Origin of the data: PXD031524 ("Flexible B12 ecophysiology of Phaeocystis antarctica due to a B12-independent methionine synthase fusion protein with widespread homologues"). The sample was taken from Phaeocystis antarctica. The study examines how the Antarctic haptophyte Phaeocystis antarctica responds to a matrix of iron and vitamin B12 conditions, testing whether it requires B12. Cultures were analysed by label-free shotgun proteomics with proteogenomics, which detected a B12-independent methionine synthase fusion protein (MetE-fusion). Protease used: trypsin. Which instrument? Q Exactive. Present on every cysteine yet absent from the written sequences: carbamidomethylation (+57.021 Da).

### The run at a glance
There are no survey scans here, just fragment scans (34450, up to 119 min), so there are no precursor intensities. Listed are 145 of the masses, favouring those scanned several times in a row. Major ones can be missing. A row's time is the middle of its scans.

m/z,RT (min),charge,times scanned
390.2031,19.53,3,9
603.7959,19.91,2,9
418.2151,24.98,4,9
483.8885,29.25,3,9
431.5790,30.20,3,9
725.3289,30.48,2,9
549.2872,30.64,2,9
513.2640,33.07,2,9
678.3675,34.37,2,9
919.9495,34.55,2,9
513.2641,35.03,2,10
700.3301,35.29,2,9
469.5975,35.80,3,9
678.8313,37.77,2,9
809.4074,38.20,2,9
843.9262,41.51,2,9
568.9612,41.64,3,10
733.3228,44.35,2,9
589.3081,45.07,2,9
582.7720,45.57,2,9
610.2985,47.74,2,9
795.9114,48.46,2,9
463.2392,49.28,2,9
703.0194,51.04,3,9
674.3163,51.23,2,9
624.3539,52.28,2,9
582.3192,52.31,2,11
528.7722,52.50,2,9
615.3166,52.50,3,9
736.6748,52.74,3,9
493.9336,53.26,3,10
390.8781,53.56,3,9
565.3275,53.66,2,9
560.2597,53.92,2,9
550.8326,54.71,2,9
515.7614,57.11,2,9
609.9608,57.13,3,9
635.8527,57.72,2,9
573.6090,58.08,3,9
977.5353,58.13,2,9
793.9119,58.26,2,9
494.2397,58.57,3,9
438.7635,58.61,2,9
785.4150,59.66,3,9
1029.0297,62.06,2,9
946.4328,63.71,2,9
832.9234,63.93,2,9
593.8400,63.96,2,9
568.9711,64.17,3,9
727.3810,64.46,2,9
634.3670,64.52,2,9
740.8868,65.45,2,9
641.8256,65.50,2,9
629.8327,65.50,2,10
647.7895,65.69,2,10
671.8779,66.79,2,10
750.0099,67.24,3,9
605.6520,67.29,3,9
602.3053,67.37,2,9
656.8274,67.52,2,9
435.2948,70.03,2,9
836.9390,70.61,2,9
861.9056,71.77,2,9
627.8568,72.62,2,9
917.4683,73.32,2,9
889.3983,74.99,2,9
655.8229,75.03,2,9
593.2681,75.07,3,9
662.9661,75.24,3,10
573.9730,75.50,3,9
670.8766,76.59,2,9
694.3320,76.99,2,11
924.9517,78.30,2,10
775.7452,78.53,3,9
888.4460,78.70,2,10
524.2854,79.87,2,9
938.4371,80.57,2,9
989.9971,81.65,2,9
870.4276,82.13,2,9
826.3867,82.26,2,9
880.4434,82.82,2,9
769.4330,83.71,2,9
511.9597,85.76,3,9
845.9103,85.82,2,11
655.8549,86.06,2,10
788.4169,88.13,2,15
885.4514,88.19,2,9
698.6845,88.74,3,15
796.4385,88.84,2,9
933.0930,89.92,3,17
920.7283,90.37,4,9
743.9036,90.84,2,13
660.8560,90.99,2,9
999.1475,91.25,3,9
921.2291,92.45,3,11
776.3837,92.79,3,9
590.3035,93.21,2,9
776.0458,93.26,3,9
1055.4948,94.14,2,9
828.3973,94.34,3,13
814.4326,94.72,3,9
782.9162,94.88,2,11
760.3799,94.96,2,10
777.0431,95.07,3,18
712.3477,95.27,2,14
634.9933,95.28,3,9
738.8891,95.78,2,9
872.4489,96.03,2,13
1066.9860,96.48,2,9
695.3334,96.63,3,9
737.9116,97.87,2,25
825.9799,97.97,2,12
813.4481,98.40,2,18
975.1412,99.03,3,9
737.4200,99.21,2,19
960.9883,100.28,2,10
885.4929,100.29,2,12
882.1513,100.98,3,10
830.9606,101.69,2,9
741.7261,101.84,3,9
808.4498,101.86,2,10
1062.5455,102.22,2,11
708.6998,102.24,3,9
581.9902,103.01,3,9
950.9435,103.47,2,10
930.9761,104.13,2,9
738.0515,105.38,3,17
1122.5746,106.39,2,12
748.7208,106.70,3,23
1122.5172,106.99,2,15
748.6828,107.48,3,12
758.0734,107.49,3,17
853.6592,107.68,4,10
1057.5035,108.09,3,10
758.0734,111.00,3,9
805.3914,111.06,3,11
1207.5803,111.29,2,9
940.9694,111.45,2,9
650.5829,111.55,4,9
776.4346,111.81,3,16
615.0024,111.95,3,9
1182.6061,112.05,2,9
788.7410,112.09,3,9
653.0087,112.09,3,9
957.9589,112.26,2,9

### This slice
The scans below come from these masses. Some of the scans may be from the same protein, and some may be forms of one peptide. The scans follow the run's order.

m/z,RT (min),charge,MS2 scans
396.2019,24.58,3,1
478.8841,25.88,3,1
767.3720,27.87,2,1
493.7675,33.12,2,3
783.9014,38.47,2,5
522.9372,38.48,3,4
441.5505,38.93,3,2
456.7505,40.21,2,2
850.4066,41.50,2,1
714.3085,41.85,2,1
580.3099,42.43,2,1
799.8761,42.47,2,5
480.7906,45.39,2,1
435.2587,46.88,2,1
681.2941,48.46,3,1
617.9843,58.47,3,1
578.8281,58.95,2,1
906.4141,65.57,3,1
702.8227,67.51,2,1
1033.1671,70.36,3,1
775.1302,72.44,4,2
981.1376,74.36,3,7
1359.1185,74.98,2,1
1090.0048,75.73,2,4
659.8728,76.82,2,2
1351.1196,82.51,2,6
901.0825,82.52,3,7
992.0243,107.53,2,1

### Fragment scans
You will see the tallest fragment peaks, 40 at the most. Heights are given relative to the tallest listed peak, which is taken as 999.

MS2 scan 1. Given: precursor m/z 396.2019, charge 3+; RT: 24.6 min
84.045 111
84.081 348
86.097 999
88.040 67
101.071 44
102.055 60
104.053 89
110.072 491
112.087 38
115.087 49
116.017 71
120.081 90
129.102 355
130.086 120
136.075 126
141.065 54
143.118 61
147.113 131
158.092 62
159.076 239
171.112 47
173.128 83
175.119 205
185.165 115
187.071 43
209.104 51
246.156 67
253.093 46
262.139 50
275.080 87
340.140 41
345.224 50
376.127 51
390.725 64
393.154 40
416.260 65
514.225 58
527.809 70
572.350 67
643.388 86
Suggested sequence: DAGYHAGVAVAR
Estimated probability: 90%
Protein: Peptidase S9 prolyl oligopeptidase catalytic domain-containing protein (PANT1444_LOCUS19736, A0A7S0I2M5)
Ion assignments:
a1+	88.040
Imm-H	110.072
Imm-R-NH3	112.087
Imm-Y	136.075
y1-NH3+	158.092
a2+	159.076
y1+	175.119
b2+	187.071
y2+	246.156
y3+	345.224
y8++	390.725
y4+	416.260
y6+	572.350
y7+	643.388

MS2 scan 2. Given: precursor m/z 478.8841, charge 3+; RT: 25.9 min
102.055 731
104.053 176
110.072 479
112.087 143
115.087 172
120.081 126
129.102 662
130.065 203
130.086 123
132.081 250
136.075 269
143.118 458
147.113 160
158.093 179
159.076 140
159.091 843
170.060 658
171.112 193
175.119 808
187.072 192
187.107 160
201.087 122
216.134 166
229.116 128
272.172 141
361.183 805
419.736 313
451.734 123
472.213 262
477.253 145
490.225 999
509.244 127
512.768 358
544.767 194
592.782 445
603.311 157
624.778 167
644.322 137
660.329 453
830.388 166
Suggested sequence: WCADVNM[Oxidation]NRPR
Estimated probability: 99%
Protein: non-specific serine/threonine protein kinase (PANT1444_LOCUS16849, A0A7S0F5I5)
Ion assignments:
Imm-M	104.053
Imm-R-NH3	112.087
y1-NH3+	158.093
Imm-W	159.091
y1+	175.119
y2+	272.172
y7-CH4SO++	419.736
y7++	451.734
y8++	509.244
y9-CH4SO++	512.768
y9++	544.767
y10-CH4SO++	592.782
y10++	624.778

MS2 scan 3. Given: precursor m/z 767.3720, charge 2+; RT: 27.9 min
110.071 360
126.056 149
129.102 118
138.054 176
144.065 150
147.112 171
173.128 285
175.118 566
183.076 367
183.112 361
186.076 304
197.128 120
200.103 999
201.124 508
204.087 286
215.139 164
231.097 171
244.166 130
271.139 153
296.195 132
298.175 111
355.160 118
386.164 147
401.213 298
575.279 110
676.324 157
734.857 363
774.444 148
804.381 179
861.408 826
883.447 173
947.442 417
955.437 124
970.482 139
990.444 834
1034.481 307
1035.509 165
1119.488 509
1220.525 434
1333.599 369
Suggested sequence: VTLTEEGGATSSPER
Estimated probability: 99%
Protein: Peptidase S9 prolyl oligopeptidase catalytic domain-containing protein (PANT1444_LOCUS19736, A0A7S0I2M5)
Ion assignments:
a2+	173.128
y1+	175.118
b2-H2O+	183.112
internal TL-H2O	197.128
b2+	201.124
internal TL	215.139
internal TE	231.097
b3-H2O+	296.195
y3+	401.213
y5+	575.279
y6+	676.324
y8+	804.381
y9+	861.408
y10+	990.444
y11+	1119.488
y12+	1220.525
Probable co-eluting peptide: AQADISPEQM[Oxidation]AEVK, 2+, precursor 766.87. Ions: y1+ 147.112, b2+ 200.103, b3+ 271.139, b4+ 386.164, y8+ 947.442, y9+ 1034.481

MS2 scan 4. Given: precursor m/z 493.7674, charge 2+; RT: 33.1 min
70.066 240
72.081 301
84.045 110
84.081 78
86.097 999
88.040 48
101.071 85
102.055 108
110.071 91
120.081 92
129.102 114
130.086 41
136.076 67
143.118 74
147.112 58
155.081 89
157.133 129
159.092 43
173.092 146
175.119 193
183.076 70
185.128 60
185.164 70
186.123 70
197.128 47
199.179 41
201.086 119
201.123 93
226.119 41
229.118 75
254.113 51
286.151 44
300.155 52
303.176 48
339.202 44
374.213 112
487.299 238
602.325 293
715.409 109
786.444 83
Suggested sequence: EAALDLAQR
Estimated probability: 99%
Protein: Proteasome subunit beta (PANT1444_LOCUS4347, A0A7S0E685)
Ion assignments:
Imm-E-H2O	84.045
Imm-L/I	86.097
Imm-D	88.040
Imm-Q	101.071
a1+	102.055
internal AL-CO	157.133
a2+	173.092
y1+	175.119
b2-H2O+	183.076
internal AL	185.128
b2+	201.086
internal LD-CO	201.123
internal LD	229.118
b3-H2O+	254.113
y2-NH3+	286.151
internal ALD	300.155
y2+	303.176
y3+	374.213
y4+	487.299
y5+	602.325
y6+	715.409
y7+	786.444

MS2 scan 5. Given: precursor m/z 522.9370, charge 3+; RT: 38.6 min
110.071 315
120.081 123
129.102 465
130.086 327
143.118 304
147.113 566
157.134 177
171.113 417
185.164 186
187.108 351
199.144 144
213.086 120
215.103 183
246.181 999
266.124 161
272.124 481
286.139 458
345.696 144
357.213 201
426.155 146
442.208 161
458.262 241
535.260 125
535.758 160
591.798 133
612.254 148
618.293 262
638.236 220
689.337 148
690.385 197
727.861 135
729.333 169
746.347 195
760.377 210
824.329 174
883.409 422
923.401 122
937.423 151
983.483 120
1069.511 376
Suggested sequence: LGDVISVHQCPDVK
Estimated probability: 99%
Protein: Vesicle-fusing ATPase (PANT1444_LOCUS8170, A0A7S0HIX5)
Ion assignments:
Imm-H	110.071
y1-H2O+	129.102
y1-NH3+	130.086
a2+	143.118
y1+	147.113
b2+	171.113
internal SV	187.108
internal PD	213.086
internal DV	215.103
y2+	246.181
internal HQ	266.124
internal GDV	272.124
b3+	286.139
internal HQC	426.155
y7++	442.208
y4+	458.262
y9++	535.260
y9++ isotope	535.758
y10++	591.798
y5+	618.293
y6+	746.347
y7+	883.409
y9+	1069.511

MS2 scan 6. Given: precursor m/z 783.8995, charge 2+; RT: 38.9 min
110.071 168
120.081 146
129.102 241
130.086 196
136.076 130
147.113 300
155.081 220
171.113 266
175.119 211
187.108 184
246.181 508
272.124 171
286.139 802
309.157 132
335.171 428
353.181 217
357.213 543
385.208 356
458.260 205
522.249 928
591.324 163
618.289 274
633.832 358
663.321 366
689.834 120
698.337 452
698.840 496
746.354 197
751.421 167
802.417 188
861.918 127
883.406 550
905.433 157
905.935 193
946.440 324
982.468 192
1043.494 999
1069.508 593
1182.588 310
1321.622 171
Same neutral mass as scan 5, in a different charge state and at about the same time. The peaks in common include scan 5's b3+, y1+, y2+, y4+, y5+, y6+, y7+ and y9+.
Suggested sequence: LGDVISVHQCPDVK
Estimated probability: 99%
Protein: Vesicle-fusing ATPase (PANT1444_LOCUS8170, A0A7S0HIX5)
Ion assignments:
Imm-H	110.071
y1-H2O+	129.102
y1-NH3+	130.086
y1+	147.113
b2+	171.113
internal SV	187.108
y2+	246.181
internal GDV	272.124
b3+	286.139
a4+	357.213
b4+	385.208
y4+	458.260
y5+	618.289
y12-H2O++	689.834
y12++	698.840
y6+	746.354
y7+	883.406
y8+	982.468
y9+	1069.508
y10+	1182.588
b12+	1321.622

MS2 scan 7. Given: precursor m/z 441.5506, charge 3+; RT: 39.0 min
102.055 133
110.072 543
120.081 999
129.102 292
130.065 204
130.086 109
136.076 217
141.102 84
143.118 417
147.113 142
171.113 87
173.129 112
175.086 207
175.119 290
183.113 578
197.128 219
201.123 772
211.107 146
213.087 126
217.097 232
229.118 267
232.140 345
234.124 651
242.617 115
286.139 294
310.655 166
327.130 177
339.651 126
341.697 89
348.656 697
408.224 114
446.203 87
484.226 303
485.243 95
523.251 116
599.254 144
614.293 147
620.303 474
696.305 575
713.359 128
Suggested sequence: EVDLGIPDHDGR
Estimated probability: 99%
Protein: Vesicle-fusing ATPase (PANT1444_LOCUS8170, A0A7S0HIX5)
Ion assignments:
a1+	102.055
Imm-H	110.072
internal LG-CO	143.118
internal LG	171.113
y1+	175.119
a2+	201.123
b2-H2O+	211.107
internal PD	213.087
b2+	229.118
y2+	232.140
y4++	242.617
internal DLG	286.139
y6-H2O++	339.651
y6++	348.656
y4+	484.226
y5+	599.254
y6+	696.305

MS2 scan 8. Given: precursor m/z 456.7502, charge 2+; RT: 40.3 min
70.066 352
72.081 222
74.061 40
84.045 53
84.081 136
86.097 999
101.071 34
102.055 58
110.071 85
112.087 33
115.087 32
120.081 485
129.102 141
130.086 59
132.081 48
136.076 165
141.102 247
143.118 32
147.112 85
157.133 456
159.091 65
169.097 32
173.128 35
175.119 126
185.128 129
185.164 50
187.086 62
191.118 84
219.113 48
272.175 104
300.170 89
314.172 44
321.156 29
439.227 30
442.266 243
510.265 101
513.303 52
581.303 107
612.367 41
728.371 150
Suggested sequence: AIFAATYR
Estimated probability: 99%
Protein: Proteasome subunit beta (PANT1444_LOCUS4347, A0A7S0E685)
Ion assignments:
Imm-T	74.061
Imm-L/I	86.097
Imm-R-NH3	112.087
Imm-F	120.081
Imm-Y	136.076
a2+	157.133
y1+	175.119
b2+	185.128
internal FA-CO	191.118
internal FA	219.113
y2-NH3+	321.156
y3+	439.227
y4+	510.265
y5+	581.303
y6+	728.371

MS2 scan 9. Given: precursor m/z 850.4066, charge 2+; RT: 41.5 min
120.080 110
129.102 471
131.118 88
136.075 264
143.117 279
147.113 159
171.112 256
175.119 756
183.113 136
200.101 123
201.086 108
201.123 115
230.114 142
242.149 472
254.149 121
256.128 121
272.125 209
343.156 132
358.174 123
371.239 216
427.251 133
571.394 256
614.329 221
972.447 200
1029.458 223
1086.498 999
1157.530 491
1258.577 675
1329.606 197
Suggested sequence: AVAEATAGGGWDNEPVR
Estimated probability: 99%
Protein: CRAL-TRIO domain-containing protein (PANT1444_LOCUS3549, A0A7S0HFD3)
Ion assignments:
a2+	143.117
b2+	171.112
y1+	175.119
internal AE	201.086
internal TAG	230.114
b3+	242.149
internal AEA	272.125
y3+	371.239
y5+	614.329
y8+	972.447
y11+	1157.530
y12+	1258.577
y13+	1329.606

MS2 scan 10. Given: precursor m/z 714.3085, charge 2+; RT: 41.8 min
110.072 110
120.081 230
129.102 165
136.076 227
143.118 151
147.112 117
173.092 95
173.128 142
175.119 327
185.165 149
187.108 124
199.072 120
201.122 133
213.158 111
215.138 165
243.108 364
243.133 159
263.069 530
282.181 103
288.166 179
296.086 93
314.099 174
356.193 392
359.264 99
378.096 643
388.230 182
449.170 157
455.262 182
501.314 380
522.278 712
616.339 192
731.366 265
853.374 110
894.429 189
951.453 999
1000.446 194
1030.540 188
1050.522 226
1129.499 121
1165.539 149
Suggested sequence: M[Oxidation]DDVGYDDIGGVR
Estimated probability: 99%
Protein: Vesicle-fusing ATPase (PANT1444_LOCUS8170, A0A7S0HIX5)
Ion assignments:
Imm-Y	136.076
y1+	175.119
b2-CH4SO+	199.072
b2+	263.069
b3-CH4SO+	314.099
b3+	378.096
y4+	388.230
y5+	501.314
y6+	616.339
y7+	731.366
y8+	894.429
y9+	951.453
y10+	1050.522
y11+	1165.539

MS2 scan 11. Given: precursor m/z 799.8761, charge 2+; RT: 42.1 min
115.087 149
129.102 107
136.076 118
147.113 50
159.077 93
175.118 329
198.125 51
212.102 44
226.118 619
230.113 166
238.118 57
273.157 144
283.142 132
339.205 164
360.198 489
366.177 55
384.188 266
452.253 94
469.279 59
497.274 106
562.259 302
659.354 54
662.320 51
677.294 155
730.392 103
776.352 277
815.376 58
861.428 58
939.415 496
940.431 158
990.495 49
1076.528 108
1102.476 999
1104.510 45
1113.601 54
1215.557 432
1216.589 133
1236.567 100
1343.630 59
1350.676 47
Suggested sequence: TGPQIYYVDSDGQR
Estimated probability: 99%
Protein: Proteasome subunit beta (PANT1444_LOCUS4347, A0A7S0E685)
Ion assignments:
Imm-Y	136.076
b2+	159.077
y1+	175.118
internal PQ-CO	198.125
internal PQ	226.118
b3-H2O+	238.118
internal GPQ	283.142
internal PQI	339.205
y3+	360.198
b4-H2O+	366.177
b4+	384.188
a5+	469.279
b5+	497.274
y5+	562.259
y6+	677.294
y7+	776.352
y8+	939.415
y9+	1102.476
y10+	1215.557
y11+	1343.630

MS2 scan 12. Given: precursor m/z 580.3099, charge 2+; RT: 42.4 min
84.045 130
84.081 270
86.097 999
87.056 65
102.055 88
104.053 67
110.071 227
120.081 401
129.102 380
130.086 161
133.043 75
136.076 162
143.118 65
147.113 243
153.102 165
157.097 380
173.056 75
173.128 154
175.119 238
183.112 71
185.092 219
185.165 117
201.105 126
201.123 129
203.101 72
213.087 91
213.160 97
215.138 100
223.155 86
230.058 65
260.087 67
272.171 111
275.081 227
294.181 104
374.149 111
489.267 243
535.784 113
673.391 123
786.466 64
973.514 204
Suggested sequence: CNVIALPSTGK
Estimated probability: 99%
Protein: Glycosyl transferase family 1 domain-containing protein (PANT1444_LOCUS10652, A0A7S0EMB9)
Ion assignments:
Imm-K-NH3	84.081
Imm-L/I	86.097
Imm-N	87.056
y1-H2O+	129.102
y1-NH3+	130.086
a1+	133.043
y1+	147.113
b2+	275.081
b3+	374.149
y5+	489.267
y7+	673.391
y8+	786.466

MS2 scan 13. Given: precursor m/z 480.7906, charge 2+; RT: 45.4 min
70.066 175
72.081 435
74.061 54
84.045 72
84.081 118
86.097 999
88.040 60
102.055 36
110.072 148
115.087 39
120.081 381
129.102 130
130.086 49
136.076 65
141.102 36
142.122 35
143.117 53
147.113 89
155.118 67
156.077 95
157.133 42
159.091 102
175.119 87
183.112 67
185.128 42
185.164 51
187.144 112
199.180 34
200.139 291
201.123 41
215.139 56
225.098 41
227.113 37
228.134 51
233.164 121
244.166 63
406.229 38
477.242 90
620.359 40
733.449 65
Suggested sequence: NILTLSTAK
Estimated probability: 99%
Protein: CRAL-TRIO domain-containing protein (PANT1444_LOCUS3549, A0A7S0HFD3)
Ion assignments:
Imm-T	74.061
Imm-K-NH3	84.081
Imm-L/I	86.097
y1-H2O+	129.102
y1-NH3+	130.086
y1+	147.113
a2+	200.139
y2-NH3+	201.123
b2+	228.134
y4+	406.229
y6+	620.359
y7+	733.449

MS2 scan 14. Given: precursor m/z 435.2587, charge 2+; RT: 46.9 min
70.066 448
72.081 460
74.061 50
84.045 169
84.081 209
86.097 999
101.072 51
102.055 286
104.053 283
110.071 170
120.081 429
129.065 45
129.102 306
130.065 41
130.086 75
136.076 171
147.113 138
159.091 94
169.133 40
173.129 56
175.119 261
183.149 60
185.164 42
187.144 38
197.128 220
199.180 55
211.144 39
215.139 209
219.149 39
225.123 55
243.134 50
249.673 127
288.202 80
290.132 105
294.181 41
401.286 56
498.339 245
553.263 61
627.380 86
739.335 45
Suggested sequence: ELEPLLR
Estimated probability: 80%
Close rivals: ELEIPIR, 15%
Another sequence also explains some of the peaks.
Protein: Uncharacterized protein (PANT1444_LOCUS4336, A0A7S0E676), if the peptide is right
Ion assignments, assuming the first:
Imm-P	70.066
Imm-E-H2O	84.045
Imm-L/I	86.097
a1+	102.055
y1+	175.119
internal PL-CO	183.149
internal PL	211.144
a2+	215.139
b2-H2O+	225.123
b2+	243.134
y4++	249.673
y2+	288.202
y3+	401.286
y4+	498.339
y5+	627.380

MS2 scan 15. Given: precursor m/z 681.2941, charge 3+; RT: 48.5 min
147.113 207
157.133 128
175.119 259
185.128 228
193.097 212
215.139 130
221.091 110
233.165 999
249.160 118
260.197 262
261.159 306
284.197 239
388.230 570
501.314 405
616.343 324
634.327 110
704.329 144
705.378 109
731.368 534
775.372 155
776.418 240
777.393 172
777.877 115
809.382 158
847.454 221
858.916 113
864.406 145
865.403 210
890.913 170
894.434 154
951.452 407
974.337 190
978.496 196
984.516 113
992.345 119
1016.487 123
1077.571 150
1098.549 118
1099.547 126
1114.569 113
Relative to scan 10, the neutral mass is about 614.26 Da heavier. Recurring here: scan 10's y1+, y4+, y5+, y6+, y7+, y8+ and y9+. Shifted by that mass: scan 10's b3+ to 992.345 (b8+ here).
Suggested sequence: EDEEKMDDVGYDDIGGVR
Estimated probability: 90%
Protein: Vesicle-fusing ATPase (PANT1444_LOCUS8170, A0A7S0HIX5)
Ion assignments:
y1+	175.119
y4+	388.230
y5+	501.314
y6+	616.343
y7+	731.368
y8+	894.434
y9+	951.452
b8-H2O+	974.337
b8+	992.345
Probable co-eluting peptide: FLYSM[Oxidation]EGVNHAAATSGEIK, 3+, precursor 680.99. Ions: y1+ 147.113, y2+ 260.197, b2+ 261.159, y7+ 705.378, y8+ 776.418, y9+ 847.454, y10+ 984.516, y11+ 1098.549

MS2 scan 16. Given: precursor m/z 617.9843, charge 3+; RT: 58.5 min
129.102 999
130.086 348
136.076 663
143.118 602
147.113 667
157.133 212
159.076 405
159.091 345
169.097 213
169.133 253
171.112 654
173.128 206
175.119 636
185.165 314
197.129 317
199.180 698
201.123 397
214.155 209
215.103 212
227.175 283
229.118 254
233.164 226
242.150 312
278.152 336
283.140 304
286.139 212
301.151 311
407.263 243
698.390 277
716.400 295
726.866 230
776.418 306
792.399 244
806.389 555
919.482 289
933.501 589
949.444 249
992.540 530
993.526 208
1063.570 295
Suggested sequence: SGVGVSSM[Oxidation]GVMKPDLIMK
Estimated probability: 45%
Close rivals: SGVGVSSMGVM[Oxidation]KPDLIMK, 40%
The fragments leave the site open.
Protein: V-type proton ATPase proteolipid subunit (PANT1444_LOCUS14458, A0A7S0EZ97)
Ion assignments, assuming the first:
y1-H2O+	129.102
y1-NH3+	130.086
y1+	147.113
y2+	278.152
b4-H2O+	283.140
b4+	301.151
y6-H2O+	698.390
y6+	716.400
y13++	726.866

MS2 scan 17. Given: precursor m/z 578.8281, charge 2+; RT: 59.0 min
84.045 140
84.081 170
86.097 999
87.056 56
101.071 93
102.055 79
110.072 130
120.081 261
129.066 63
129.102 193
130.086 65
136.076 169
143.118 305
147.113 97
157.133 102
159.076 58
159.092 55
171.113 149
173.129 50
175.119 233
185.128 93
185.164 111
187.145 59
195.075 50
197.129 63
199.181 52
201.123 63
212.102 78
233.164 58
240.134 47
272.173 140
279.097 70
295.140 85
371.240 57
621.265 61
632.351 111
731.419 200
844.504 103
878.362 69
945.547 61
Suggested sequence: NPTIVNFPVR
Estimated probability: 99%
Protein: Ubiquitinyl hydrolase 1 (PANT1444_LOCUS3330, A0A7S0E3L9)
Ion assignments:
Imm-L/I	86.097
a1+	87.056
Imm-F	120.081
y1+	175.119
b2-NH3+	195.075
internal PV	197.129
b2+	212.102
b3-H2O+	295.140
y3+	371.240
y5+	632.351
y6+	731.419
y7+	844.504
y8+	945.547

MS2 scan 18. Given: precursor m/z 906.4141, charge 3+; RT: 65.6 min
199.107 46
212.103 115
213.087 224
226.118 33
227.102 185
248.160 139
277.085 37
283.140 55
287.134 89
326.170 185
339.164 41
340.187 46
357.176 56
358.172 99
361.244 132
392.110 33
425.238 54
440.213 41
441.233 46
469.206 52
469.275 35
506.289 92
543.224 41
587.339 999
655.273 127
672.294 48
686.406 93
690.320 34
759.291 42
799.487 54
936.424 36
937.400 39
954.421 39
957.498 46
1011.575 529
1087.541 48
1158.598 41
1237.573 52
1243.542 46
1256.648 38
Suggested sequence: TANAEANPNAMETDEM[Oxidation]PDLVPEITK
Estimated probability: 80%
Close rivals: TANAEANPNAM[Oxidation]ETDEMPDLVPEITK, 10%
The fragments leave the site open.
Protein: Vesicle-fusing ATPase (PANT1444_LOCUS8170, A0A7S0HIX5)
Ion assignments, assuming the first:
internal PE-CO	199.107
internal NP	212.103
internal PD	213.087
internal PE	227.102
y2+	248.160
internal EM[Oxidation]	277.085
internal ANP	283.140
b3+	287.134
internal PDL	326.170
internal PEI	340.187
b4+	358.172
y3+	361.244
internal DEM[Oxidation]	392.110
internal PDLV	425.238
internal PEIT	441.233
b5-H2O+	469.206
y9++	506.289
internal PNAME	543.224
y5+	587.339
b7-NH3+	655.273
b7+	672.294
y6+	686.406
y7+	799.487
b10-H2O+	936.424
b10-NH3+	937.400
b10+	954.421
y9+	1011.575
y10+	1158.598

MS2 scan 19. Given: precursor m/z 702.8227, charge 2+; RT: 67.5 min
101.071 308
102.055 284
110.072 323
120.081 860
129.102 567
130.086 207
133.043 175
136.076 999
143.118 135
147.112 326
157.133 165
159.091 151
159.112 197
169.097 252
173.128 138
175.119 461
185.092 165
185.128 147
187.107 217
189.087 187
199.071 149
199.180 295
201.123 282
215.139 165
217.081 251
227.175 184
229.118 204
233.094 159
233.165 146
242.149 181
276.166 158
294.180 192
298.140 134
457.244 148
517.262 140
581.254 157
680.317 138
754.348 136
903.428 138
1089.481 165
Suggested sequence: VSEADSMDLYFK
Estimated probability: 99%
Protein: Proteasome subunit beta (PANT1444_LOCUS4347, A0A7S0E685)
Ion assignments:
Imm-E	102.055
Imm-F	120.081
y1-H2O+	129.102
y1-NH3+	130.086
Imm-Y	136.076
y1+	147.112
a2+	159.112
b2-H2O+	169.097
b2+	187.107
y2+	294.180
b3-H2O+	298.140
y3+	457.244
y7+	903.428
y9+	1089.481

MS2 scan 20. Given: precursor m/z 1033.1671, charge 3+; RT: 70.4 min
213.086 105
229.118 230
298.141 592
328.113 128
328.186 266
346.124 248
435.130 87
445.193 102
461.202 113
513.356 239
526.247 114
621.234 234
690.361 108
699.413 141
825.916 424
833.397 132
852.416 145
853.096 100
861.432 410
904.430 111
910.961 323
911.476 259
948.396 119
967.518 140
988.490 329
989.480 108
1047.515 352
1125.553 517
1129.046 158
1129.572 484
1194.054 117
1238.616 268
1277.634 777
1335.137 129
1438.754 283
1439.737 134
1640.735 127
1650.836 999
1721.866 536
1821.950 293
Suggested sequence: VVETDPAEYCIVAPDTVIHCEGEPIKR
Estimated probability: 98%
Protein: Vesicle-fusing ATPase (PANT1444_LOCUS8170, A0A7S0HIX5)
Ion assignments:
internal DP	213.086
internal VE	229.118
internal PAE	298.141
internal ETD-H2O	328.113
b3+	328.186
internal ETD	346.124
internal VETD	445.193
internal PAEY	461.202
y4+	513.356
b5-H2O+	526.247
internal PAEYC	621.234
y6+	699.413
y14++	825.916
y15-H2O++	852.416
y15++	861.432
y16++	910.961
y17++	967.518
y8+	988.490
y18++	1047.515
y9+	1125.553
y19++	1129.046
y10+	1238.616
y22++	1277.634
y23++	1335.137
y12+	1438.754
y14+	1650.836
y15+	1721.866

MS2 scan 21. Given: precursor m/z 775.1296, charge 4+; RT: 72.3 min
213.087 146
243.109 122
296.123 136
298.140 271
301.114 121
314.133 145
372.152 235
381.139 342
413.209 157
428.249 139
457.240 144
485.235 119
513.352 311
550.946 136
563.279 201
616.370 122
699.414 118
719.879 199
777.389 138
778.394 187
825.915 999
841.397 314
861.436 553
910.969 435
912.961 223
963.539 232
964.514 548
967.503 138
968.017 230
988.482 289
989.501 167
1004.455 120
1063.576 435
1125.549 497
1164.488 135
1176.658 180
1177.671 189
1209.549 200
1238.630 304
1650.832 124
Same neutral mass as scan 20, in a different charge state, but 2 min later. Shared peaks include scan 20's y8+, y9+, y10+, y14+, y14++, y15++, y16++ and y17++.
Suggested sequence: VVETDPAEYCIVAPDTVIHCEGEPIKR
Estimated probability: 99%
Protein: Vesicle-fusing ATPase (PANT1444_LOCUS8170, A0A7S0HIX5)
Ion assignments:
internal DP	213.087
internal TDP-H2O	296.123
internal PAE	298.140
internal TDP	314.133
y4+	513.352
y14+++	550.946
y9++	563.279
y6+	699.414
y12++	719.879
y13++	777.389
y14++	825.915
b8+	841.397
y15++	861.436
y16++	910.969
y17++	967.503
y8+	988.482
b9+	1004.455
y9+	1125.549
b10+	1164.488
y10+	1238.630
y14+	1650.832

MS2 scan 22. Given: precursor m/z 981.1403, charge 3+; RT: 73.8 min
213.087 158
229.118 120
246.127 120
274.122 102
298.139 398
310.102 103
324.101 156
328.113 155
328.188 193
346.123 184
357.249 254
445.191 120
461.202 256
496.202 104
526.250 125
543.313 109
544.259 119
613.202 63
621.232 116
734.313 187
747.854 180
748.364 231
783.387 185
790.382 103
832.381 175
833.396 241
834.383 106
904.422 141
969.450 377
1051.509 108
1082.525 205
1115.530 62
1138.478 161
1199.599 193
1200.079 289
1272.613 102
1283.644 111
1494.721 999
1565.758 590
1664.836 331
Against scan 20, the neutral mass is about 156.08 Da lighter. Shared peaks include scan 20's b3+. Shifted by that mass, divided by the ion's charge: scan 20's y10+ to 1082.525 (y9+ here), y15+ to 1565.758 (y14+ here), y15++ to 783.387 (y14++ here).
Suggested sequence: VVETDPAEYCIVAPDTVIHCEGEPIK
Estimated probability: 90%
Protein: Vesicle-fusing ATPase (PANT1444_LOCUS8170, A0A7S0HIX5)
Ion assignments:
internal DP	213.087
internal VE	229.118
internal CI-CO	246.127
internal CI	274.122
internal PAE	298.139
internal YC	324.101
internal ETD-H2O	328.113
b3+	328.188
internal ETD	346.123
y3+	357.249
internal VETD	445.191
internal PAEY	461.202
b5-H2O+	526.250
y5+	543.313
b5+	544.259
internal PAEYC	621.232
internal PAEYCI	734.313
y13++	747.854
y14++	783.387
y7+	832.381
y8+	969.450
y9+	1082.525
y19++	1115.530
y13+	1494.721
y14+	1565.758
y15+	1664.836

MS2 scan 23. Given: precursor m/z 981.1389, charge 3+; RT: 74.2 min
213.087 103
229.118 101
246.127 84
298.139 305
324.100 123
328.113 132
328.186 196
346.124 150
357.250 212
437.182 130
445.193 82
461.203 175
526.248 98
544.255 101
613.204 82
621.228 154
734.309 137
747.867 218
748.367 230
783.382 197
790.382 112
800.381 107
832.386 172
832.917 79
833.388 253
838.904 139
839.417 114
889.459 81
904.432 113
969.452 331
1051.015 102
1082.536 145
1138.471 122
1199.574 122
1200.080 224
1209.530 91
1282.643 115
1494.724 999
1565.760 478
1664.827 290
The same precursor as scan 22 and at about the same time. The peaks in common include that scan's y7+, y8+, y9+, y13+, y13++, y14+, y14++ and y15+.
Suggested sequence: VVETDPAEYCIVAPDTVIHCEGEPIK
Estimated probability: 90%
Protein: Vesicle-fusing ATPase (PANT1444_LOCUS8170, A0A7S0HIX5)
Ion assignments:
internal DP	213.087
internal VE	229.118
internal PAE	298.139
internal YC	324.100
internal ETD-H2O	328.113
b3+	328.186
internal ETD	346.124
y3+	357.250
internal YCI	437.182
internal VETD	445.193
internal PAEY	461.203
b5-H2O+	526.248
b5+	544.255
y13++	747.867
y13++ isotope	748.367
y14++	783.382
y7+	832.386
y15++	832.917
y16++	889.459
y8+	969.452
y18++	1051.015
y9+	1082.536
y21++	1199.574
y21++ isotope	1200.080
y11+	1282.643
y13+	1494.724
y14+	1565.760
y15+	1664.827

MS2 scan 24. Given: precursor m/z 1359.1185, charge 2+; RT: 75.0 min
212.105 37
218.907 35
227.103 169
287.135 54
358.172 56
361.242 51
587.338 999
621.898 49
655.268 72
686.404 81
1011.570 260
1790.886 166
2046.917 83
Suggested sequence: TANAEANPNAM[Oxidation]ETDEMPDLVPEITK
Estimated probability: 45%
Close rivals: TANAEANPNAMETDEM[Oxidation]PDLVPEITK, 45%
The fragments leave the site open.
Protein: Vesicle-fusing ATPase (PANT1444_LOCUS8170, A0A7S0HIX5)
Ion assignments, assuming the first:
internal NP	212.105
internal PE	227.103
b3+	287.135
b4+	358.172
y3+	361.242
y5+	587.338
b7-NH3+	655.268
y6+	686.404
y9+	1011.570

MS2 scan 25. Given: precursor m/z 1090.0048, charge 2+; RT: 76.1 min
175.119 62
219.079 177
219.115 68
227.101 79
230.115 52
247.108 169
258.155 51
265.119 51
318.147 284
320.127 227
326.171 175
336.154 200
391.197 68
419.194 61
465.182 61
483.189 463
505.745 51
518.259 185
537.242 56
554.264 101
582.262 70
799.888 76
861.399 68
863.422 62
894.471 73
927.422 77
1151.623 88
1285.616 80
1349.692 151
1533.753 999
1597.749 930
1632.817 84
Suggested sequence: no reliable match

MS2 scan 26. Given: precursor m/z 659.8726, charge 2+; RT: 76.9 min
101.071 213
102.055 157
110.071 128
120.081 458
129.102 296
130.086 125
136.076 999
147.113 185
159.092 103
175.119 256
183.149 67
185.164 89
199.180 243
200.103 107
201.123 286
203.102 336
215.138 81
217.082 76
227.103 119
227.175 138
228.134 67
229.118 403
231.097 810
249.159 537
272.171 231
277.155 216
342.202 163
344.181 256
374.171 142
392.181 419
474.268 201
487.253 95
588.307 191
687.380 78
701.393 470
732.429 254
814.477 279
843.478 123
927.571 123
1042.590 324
Suggested sequence: unidentified

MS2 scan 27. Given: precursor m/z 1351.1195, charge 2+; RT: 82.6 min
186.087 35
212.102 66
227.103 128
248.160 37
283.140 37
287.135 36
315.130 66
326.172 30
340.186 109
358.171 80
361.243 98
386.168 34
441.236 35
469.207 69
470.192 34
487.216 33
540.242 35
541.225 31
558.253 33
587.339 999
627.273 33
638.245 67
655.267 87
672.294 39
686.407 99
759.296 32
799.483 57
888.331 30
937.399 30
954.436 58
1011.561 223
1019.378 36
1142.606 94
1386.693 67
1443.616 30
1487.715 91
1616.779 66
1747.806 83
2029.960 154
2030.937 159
Suggested sequence: TANAEANPNAMETDEMPDLVPEITK
Estimated probability: 99%
Protein: Vesicle-fusing ATPase (PANT1444_LOCUS8170, A0A7S0HIX5)
Ion assignments:
internal AN	186.087
internal NP	212.102
internal PE	227.103
y2+	248.160
internal ANP	283.140
b3+	287.135
internal NAE	315.130
internal PDL	326.172
internal PEI	340.186
b4+	358.171
y3+	361.243
internal ANAE	386.168
internal PEIT	441.236
b5-H2O+	469.207
b5-NH3+	470.192
b5+	487.216
b6-H2O+	540.242
b6-NH3+	541.225
b6+	558.253
y5+	587.339
b7-NH3+	655.267
b7+	672.294
y6+	686.407
y7+	799.483
b10-NH3+	937.399
b10+	954.436
y9+	1011.561
y10+	1142.606
y12+	1386.693
y13+	1487.715
y14+	1616.779
y15+	1747.806
y18+	2029.960

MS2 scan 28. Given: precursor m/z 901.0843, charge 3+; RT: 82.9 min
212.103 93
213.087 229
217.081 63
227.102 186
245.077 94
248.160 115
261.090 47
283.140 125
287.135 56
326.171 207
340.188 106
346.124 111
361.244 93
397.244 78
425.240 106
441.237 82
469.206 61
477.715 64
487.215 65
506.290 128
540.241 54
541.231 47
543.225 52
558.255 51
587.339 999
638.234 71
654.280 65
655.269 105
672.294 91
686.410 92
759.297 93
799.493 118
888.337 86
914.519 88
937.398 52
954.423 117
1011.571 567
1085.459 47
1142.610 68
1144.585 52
The same neutral mass as scan 27, in a different charge state and at about the same time. The peaks in common include that scan's b10+, y2+, y3+, y5+, y6+, y7+, y9+ and y10+.
Suggested sequence: TANAEANPNAMETDEMPDLVPEITK
Estimated probability: 99%
Protein: Vesicle-fusing ATPase (PANT1444_LOCUS8170, A0A7S0HIX5)
Ion assignments:
internal NP	212.103
internal PD	213.087
internal TD	217.081
internal PE	227.102
internal DE	245.077
y2+	248.160
internal ME	261.090
internal ANP	283.140
b3+	287.135
internal PDL	326.171
internal PEI	340.188
internal ETD	346.124
y3+	361.244
internal PDLV	425.240
internal PEIT	441.237
b5-H2O+	469.206
b5+	487.215
y9++	506.290
b6-H2O+	540.241
b6-NH3+	541.231
internal PNAME	543.225
b6+	558.255
y5+	587.339
b7-H2O+	654.280
b7-NH3+	655.269
b7+	672.294
y6+	686.410
y7+	799.493
y8+	914.519
b10-NH3+	937.398
b10+	954.423
y9+	1011.571
b11+	1085.459
y10+	1142.610

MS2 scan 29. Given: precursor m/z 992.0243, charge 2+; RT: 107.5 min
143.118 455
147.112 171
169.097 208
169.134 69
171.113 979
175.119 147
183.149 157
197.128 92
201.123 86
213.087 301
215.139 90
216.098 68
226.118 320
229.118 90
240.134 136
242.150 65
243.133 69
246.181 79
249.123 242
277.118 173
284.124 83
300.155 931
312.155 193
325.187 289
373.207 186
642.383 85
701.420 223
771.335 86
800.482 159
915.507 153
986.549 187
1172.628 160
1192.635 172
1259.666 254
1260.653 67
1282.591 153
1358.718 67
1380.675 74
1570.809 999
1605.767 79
Suggested sequence: AVEIPDVSWADVGGLLDVK
Estimated probability: 99%
Protein: Vesicle-fusing ATPase (PANT1444_LOCUS8170, A0A7S0HIX5)
Ion assignments:
a2+	143.118
y1+	147.112
b2+	171.113
internal VE-CO	201.123
internal PD	213.087
internal EI-CO	215.139
internal VE	229.118
internal EI	243.133
y2+	246.181
b3+	300.155
internal PDV	312.155
y7+	701.420
y8+	800.482
y9+	915.507
y10+	986.549
y11+	1172.628
y12+	1259.666
y13+	1358.718
y15+	1570.809

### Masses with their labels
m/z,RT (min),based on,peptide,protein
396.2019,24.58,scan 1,DAGYHAGVAVAR,Peptidase S9 prolyl oligopeptidase catalytic domain-containing protein (A0A7S0I2M5)
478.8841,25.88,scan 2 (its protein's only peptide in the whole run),WCADVNM[Oxidation]NRPR,non-specific serine/threonine protein kinase (A0A7S0F5I5) (rests on one peptide)
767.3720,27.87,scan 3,VTLTEEGGATSSPER,Peptidase S9 prolyl oligopeptidase catalytic domain-containing protein (A0A7S0I2M5)
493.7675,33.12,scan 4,EAALDLAQR,Proteasome subunit beta (A0A7S0E685)
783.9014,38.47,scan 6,LGDVISVHQCPDVK,Vesicle-fusing ATPase (A0A7S0HIX5)
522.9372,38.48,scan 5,LGDVISVHQCPDVK,Vesicle-fusing ATPase (A0A7S0HIX5)
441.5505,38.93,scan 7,EVDLGIPDHDGR,Vesicle-fusing ATPase (A0A7S0HIX5)
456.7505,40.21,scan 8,AIFAATYR,Proteasome subunit beta (A0A7S0E685)
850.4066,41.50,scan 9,AVAEATAGGGWDNEPVR,CRAL-TRIO domain-containing protein (A0A7S0HFD3)
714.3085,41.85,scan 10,M[Oxidation]DDVGYDDIGGVR,Vesicle-fusing ATPase (A0A7S0HIX5)
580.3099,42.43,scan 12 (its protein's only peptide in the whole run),CNVIALPSTGK,Glycosyl transferase family 1 domain-containing protein (A0A7S0EMB9) (rests on one peptide)
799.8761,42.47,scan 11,TGPQIYYVDSDGQR,Proteasome subunit beta (A0A7S0E685)
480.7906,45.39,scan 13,NILTLSTAK,CRAL-TRIO domain-containing protein (A0A7S0HFD3)
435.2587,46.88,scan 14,ELEPLLR (uncertain),"Uncharacterized protein (A0A7S0E676), if the peptide is right"
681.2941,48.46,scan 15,EDEEKMDDVGYDDIGGVR,Vesicle-fusing ATPase (A0A7S0HIX5)
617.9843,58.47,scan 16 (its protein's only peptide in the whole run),SGVGVSSM[Oxidation]GVMKPDLIMK (site uncertain),V-type proton ATPase proteolipid subunit (A0A7S0EZ97) (rests on one peptide)
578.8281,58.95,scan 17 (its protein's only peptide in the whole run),NPTIVNFPVR,Ubiquitinyl hydrolase 1 (A0A7S0E3L9) (rests on one peptide)
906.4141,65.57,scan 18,TANAEANPNAMETDEM[Oxidation]PDLVPEITK (site uncertain),Vesicle-fusing ATPase (A0A7S0HIX5)
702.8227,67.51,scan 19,VSEADSMDLYFK,Proteasome subunit beta (A0A7S0E685)
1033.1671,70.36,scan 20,VVETDPAEYCIVAPDTVIHCEGEPIKR,Vesicle-fusing ATPase (A0A7S0HIX5)
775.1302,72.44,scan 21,VVETDPAEYCIVAPDTVIHCEGEPIKR,Vesicle-fusing ATPase (A0A7S0HIX5)
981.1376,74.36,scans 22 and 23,VVETDPAEYCIVAPDTVIHCEGEPIK,Vesicle-fusing ATPase (A0A7S0HIX5)
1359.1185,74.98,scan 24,TANAEANPNAM[Oxidation]ETDEMPDLVPEITK (site uncertain),Vesicle-fusing ATPase (A0A7S0HIX5)
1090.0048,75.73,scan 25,unlabelled,-
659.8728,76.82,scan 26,unlabelled,-
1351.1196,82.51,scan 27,TANAEANPNAMETDEMPDLVPEITK,Vesicle-fusing ATPase (A0A7S0HIX5)
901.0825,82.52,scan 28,TANAEANPNAMETDEMPDLVPEITK,Vesicle-fusing ATPase (A0A7S0HIX5)
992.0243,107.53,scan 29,AVEIPDVSWADVGGLLDVK,Vesicle-fusing ATPase (A0A7S0HIX5)

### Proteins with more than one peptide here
- Scans 1 and 3: 2 peptides of Peptidase S9 prolyl oligopeptidase catalytic domain-containing protein (PANT1444_LOCUS19736, A0A7S0I2M5). These scans cover residues 33-47 and 51-62 of its 375 residues.
- Scans 4, 8, 11 and 19: 4 peptides of Proteasome subunit beta (PANT1444_LOCUS4347, A0A7S0E685). These scans cover residues 161-174, 204-220 and 241-252 of its 259 residues.
- Scans 5, 6, 7, 10, 15, 18, 20, 21, 22, 23, 24, 27, 28 and 29: 8 peptides of Vesicle-fusing ATPase (PANT1444_LOCUS8170, A0A7S0HIX5). These scans cover residues 90-103, 159-203, 359-370, 461-479 and 706-730 of its 808 residues.
- Scans 9 and 13: 2 peptides of CRAL-TRIO domain-containing protein (PANT1444_LOCUS3549, A0A7S0HFD3). These scans cover residues 116-132 and 149-157 of its 324 residues.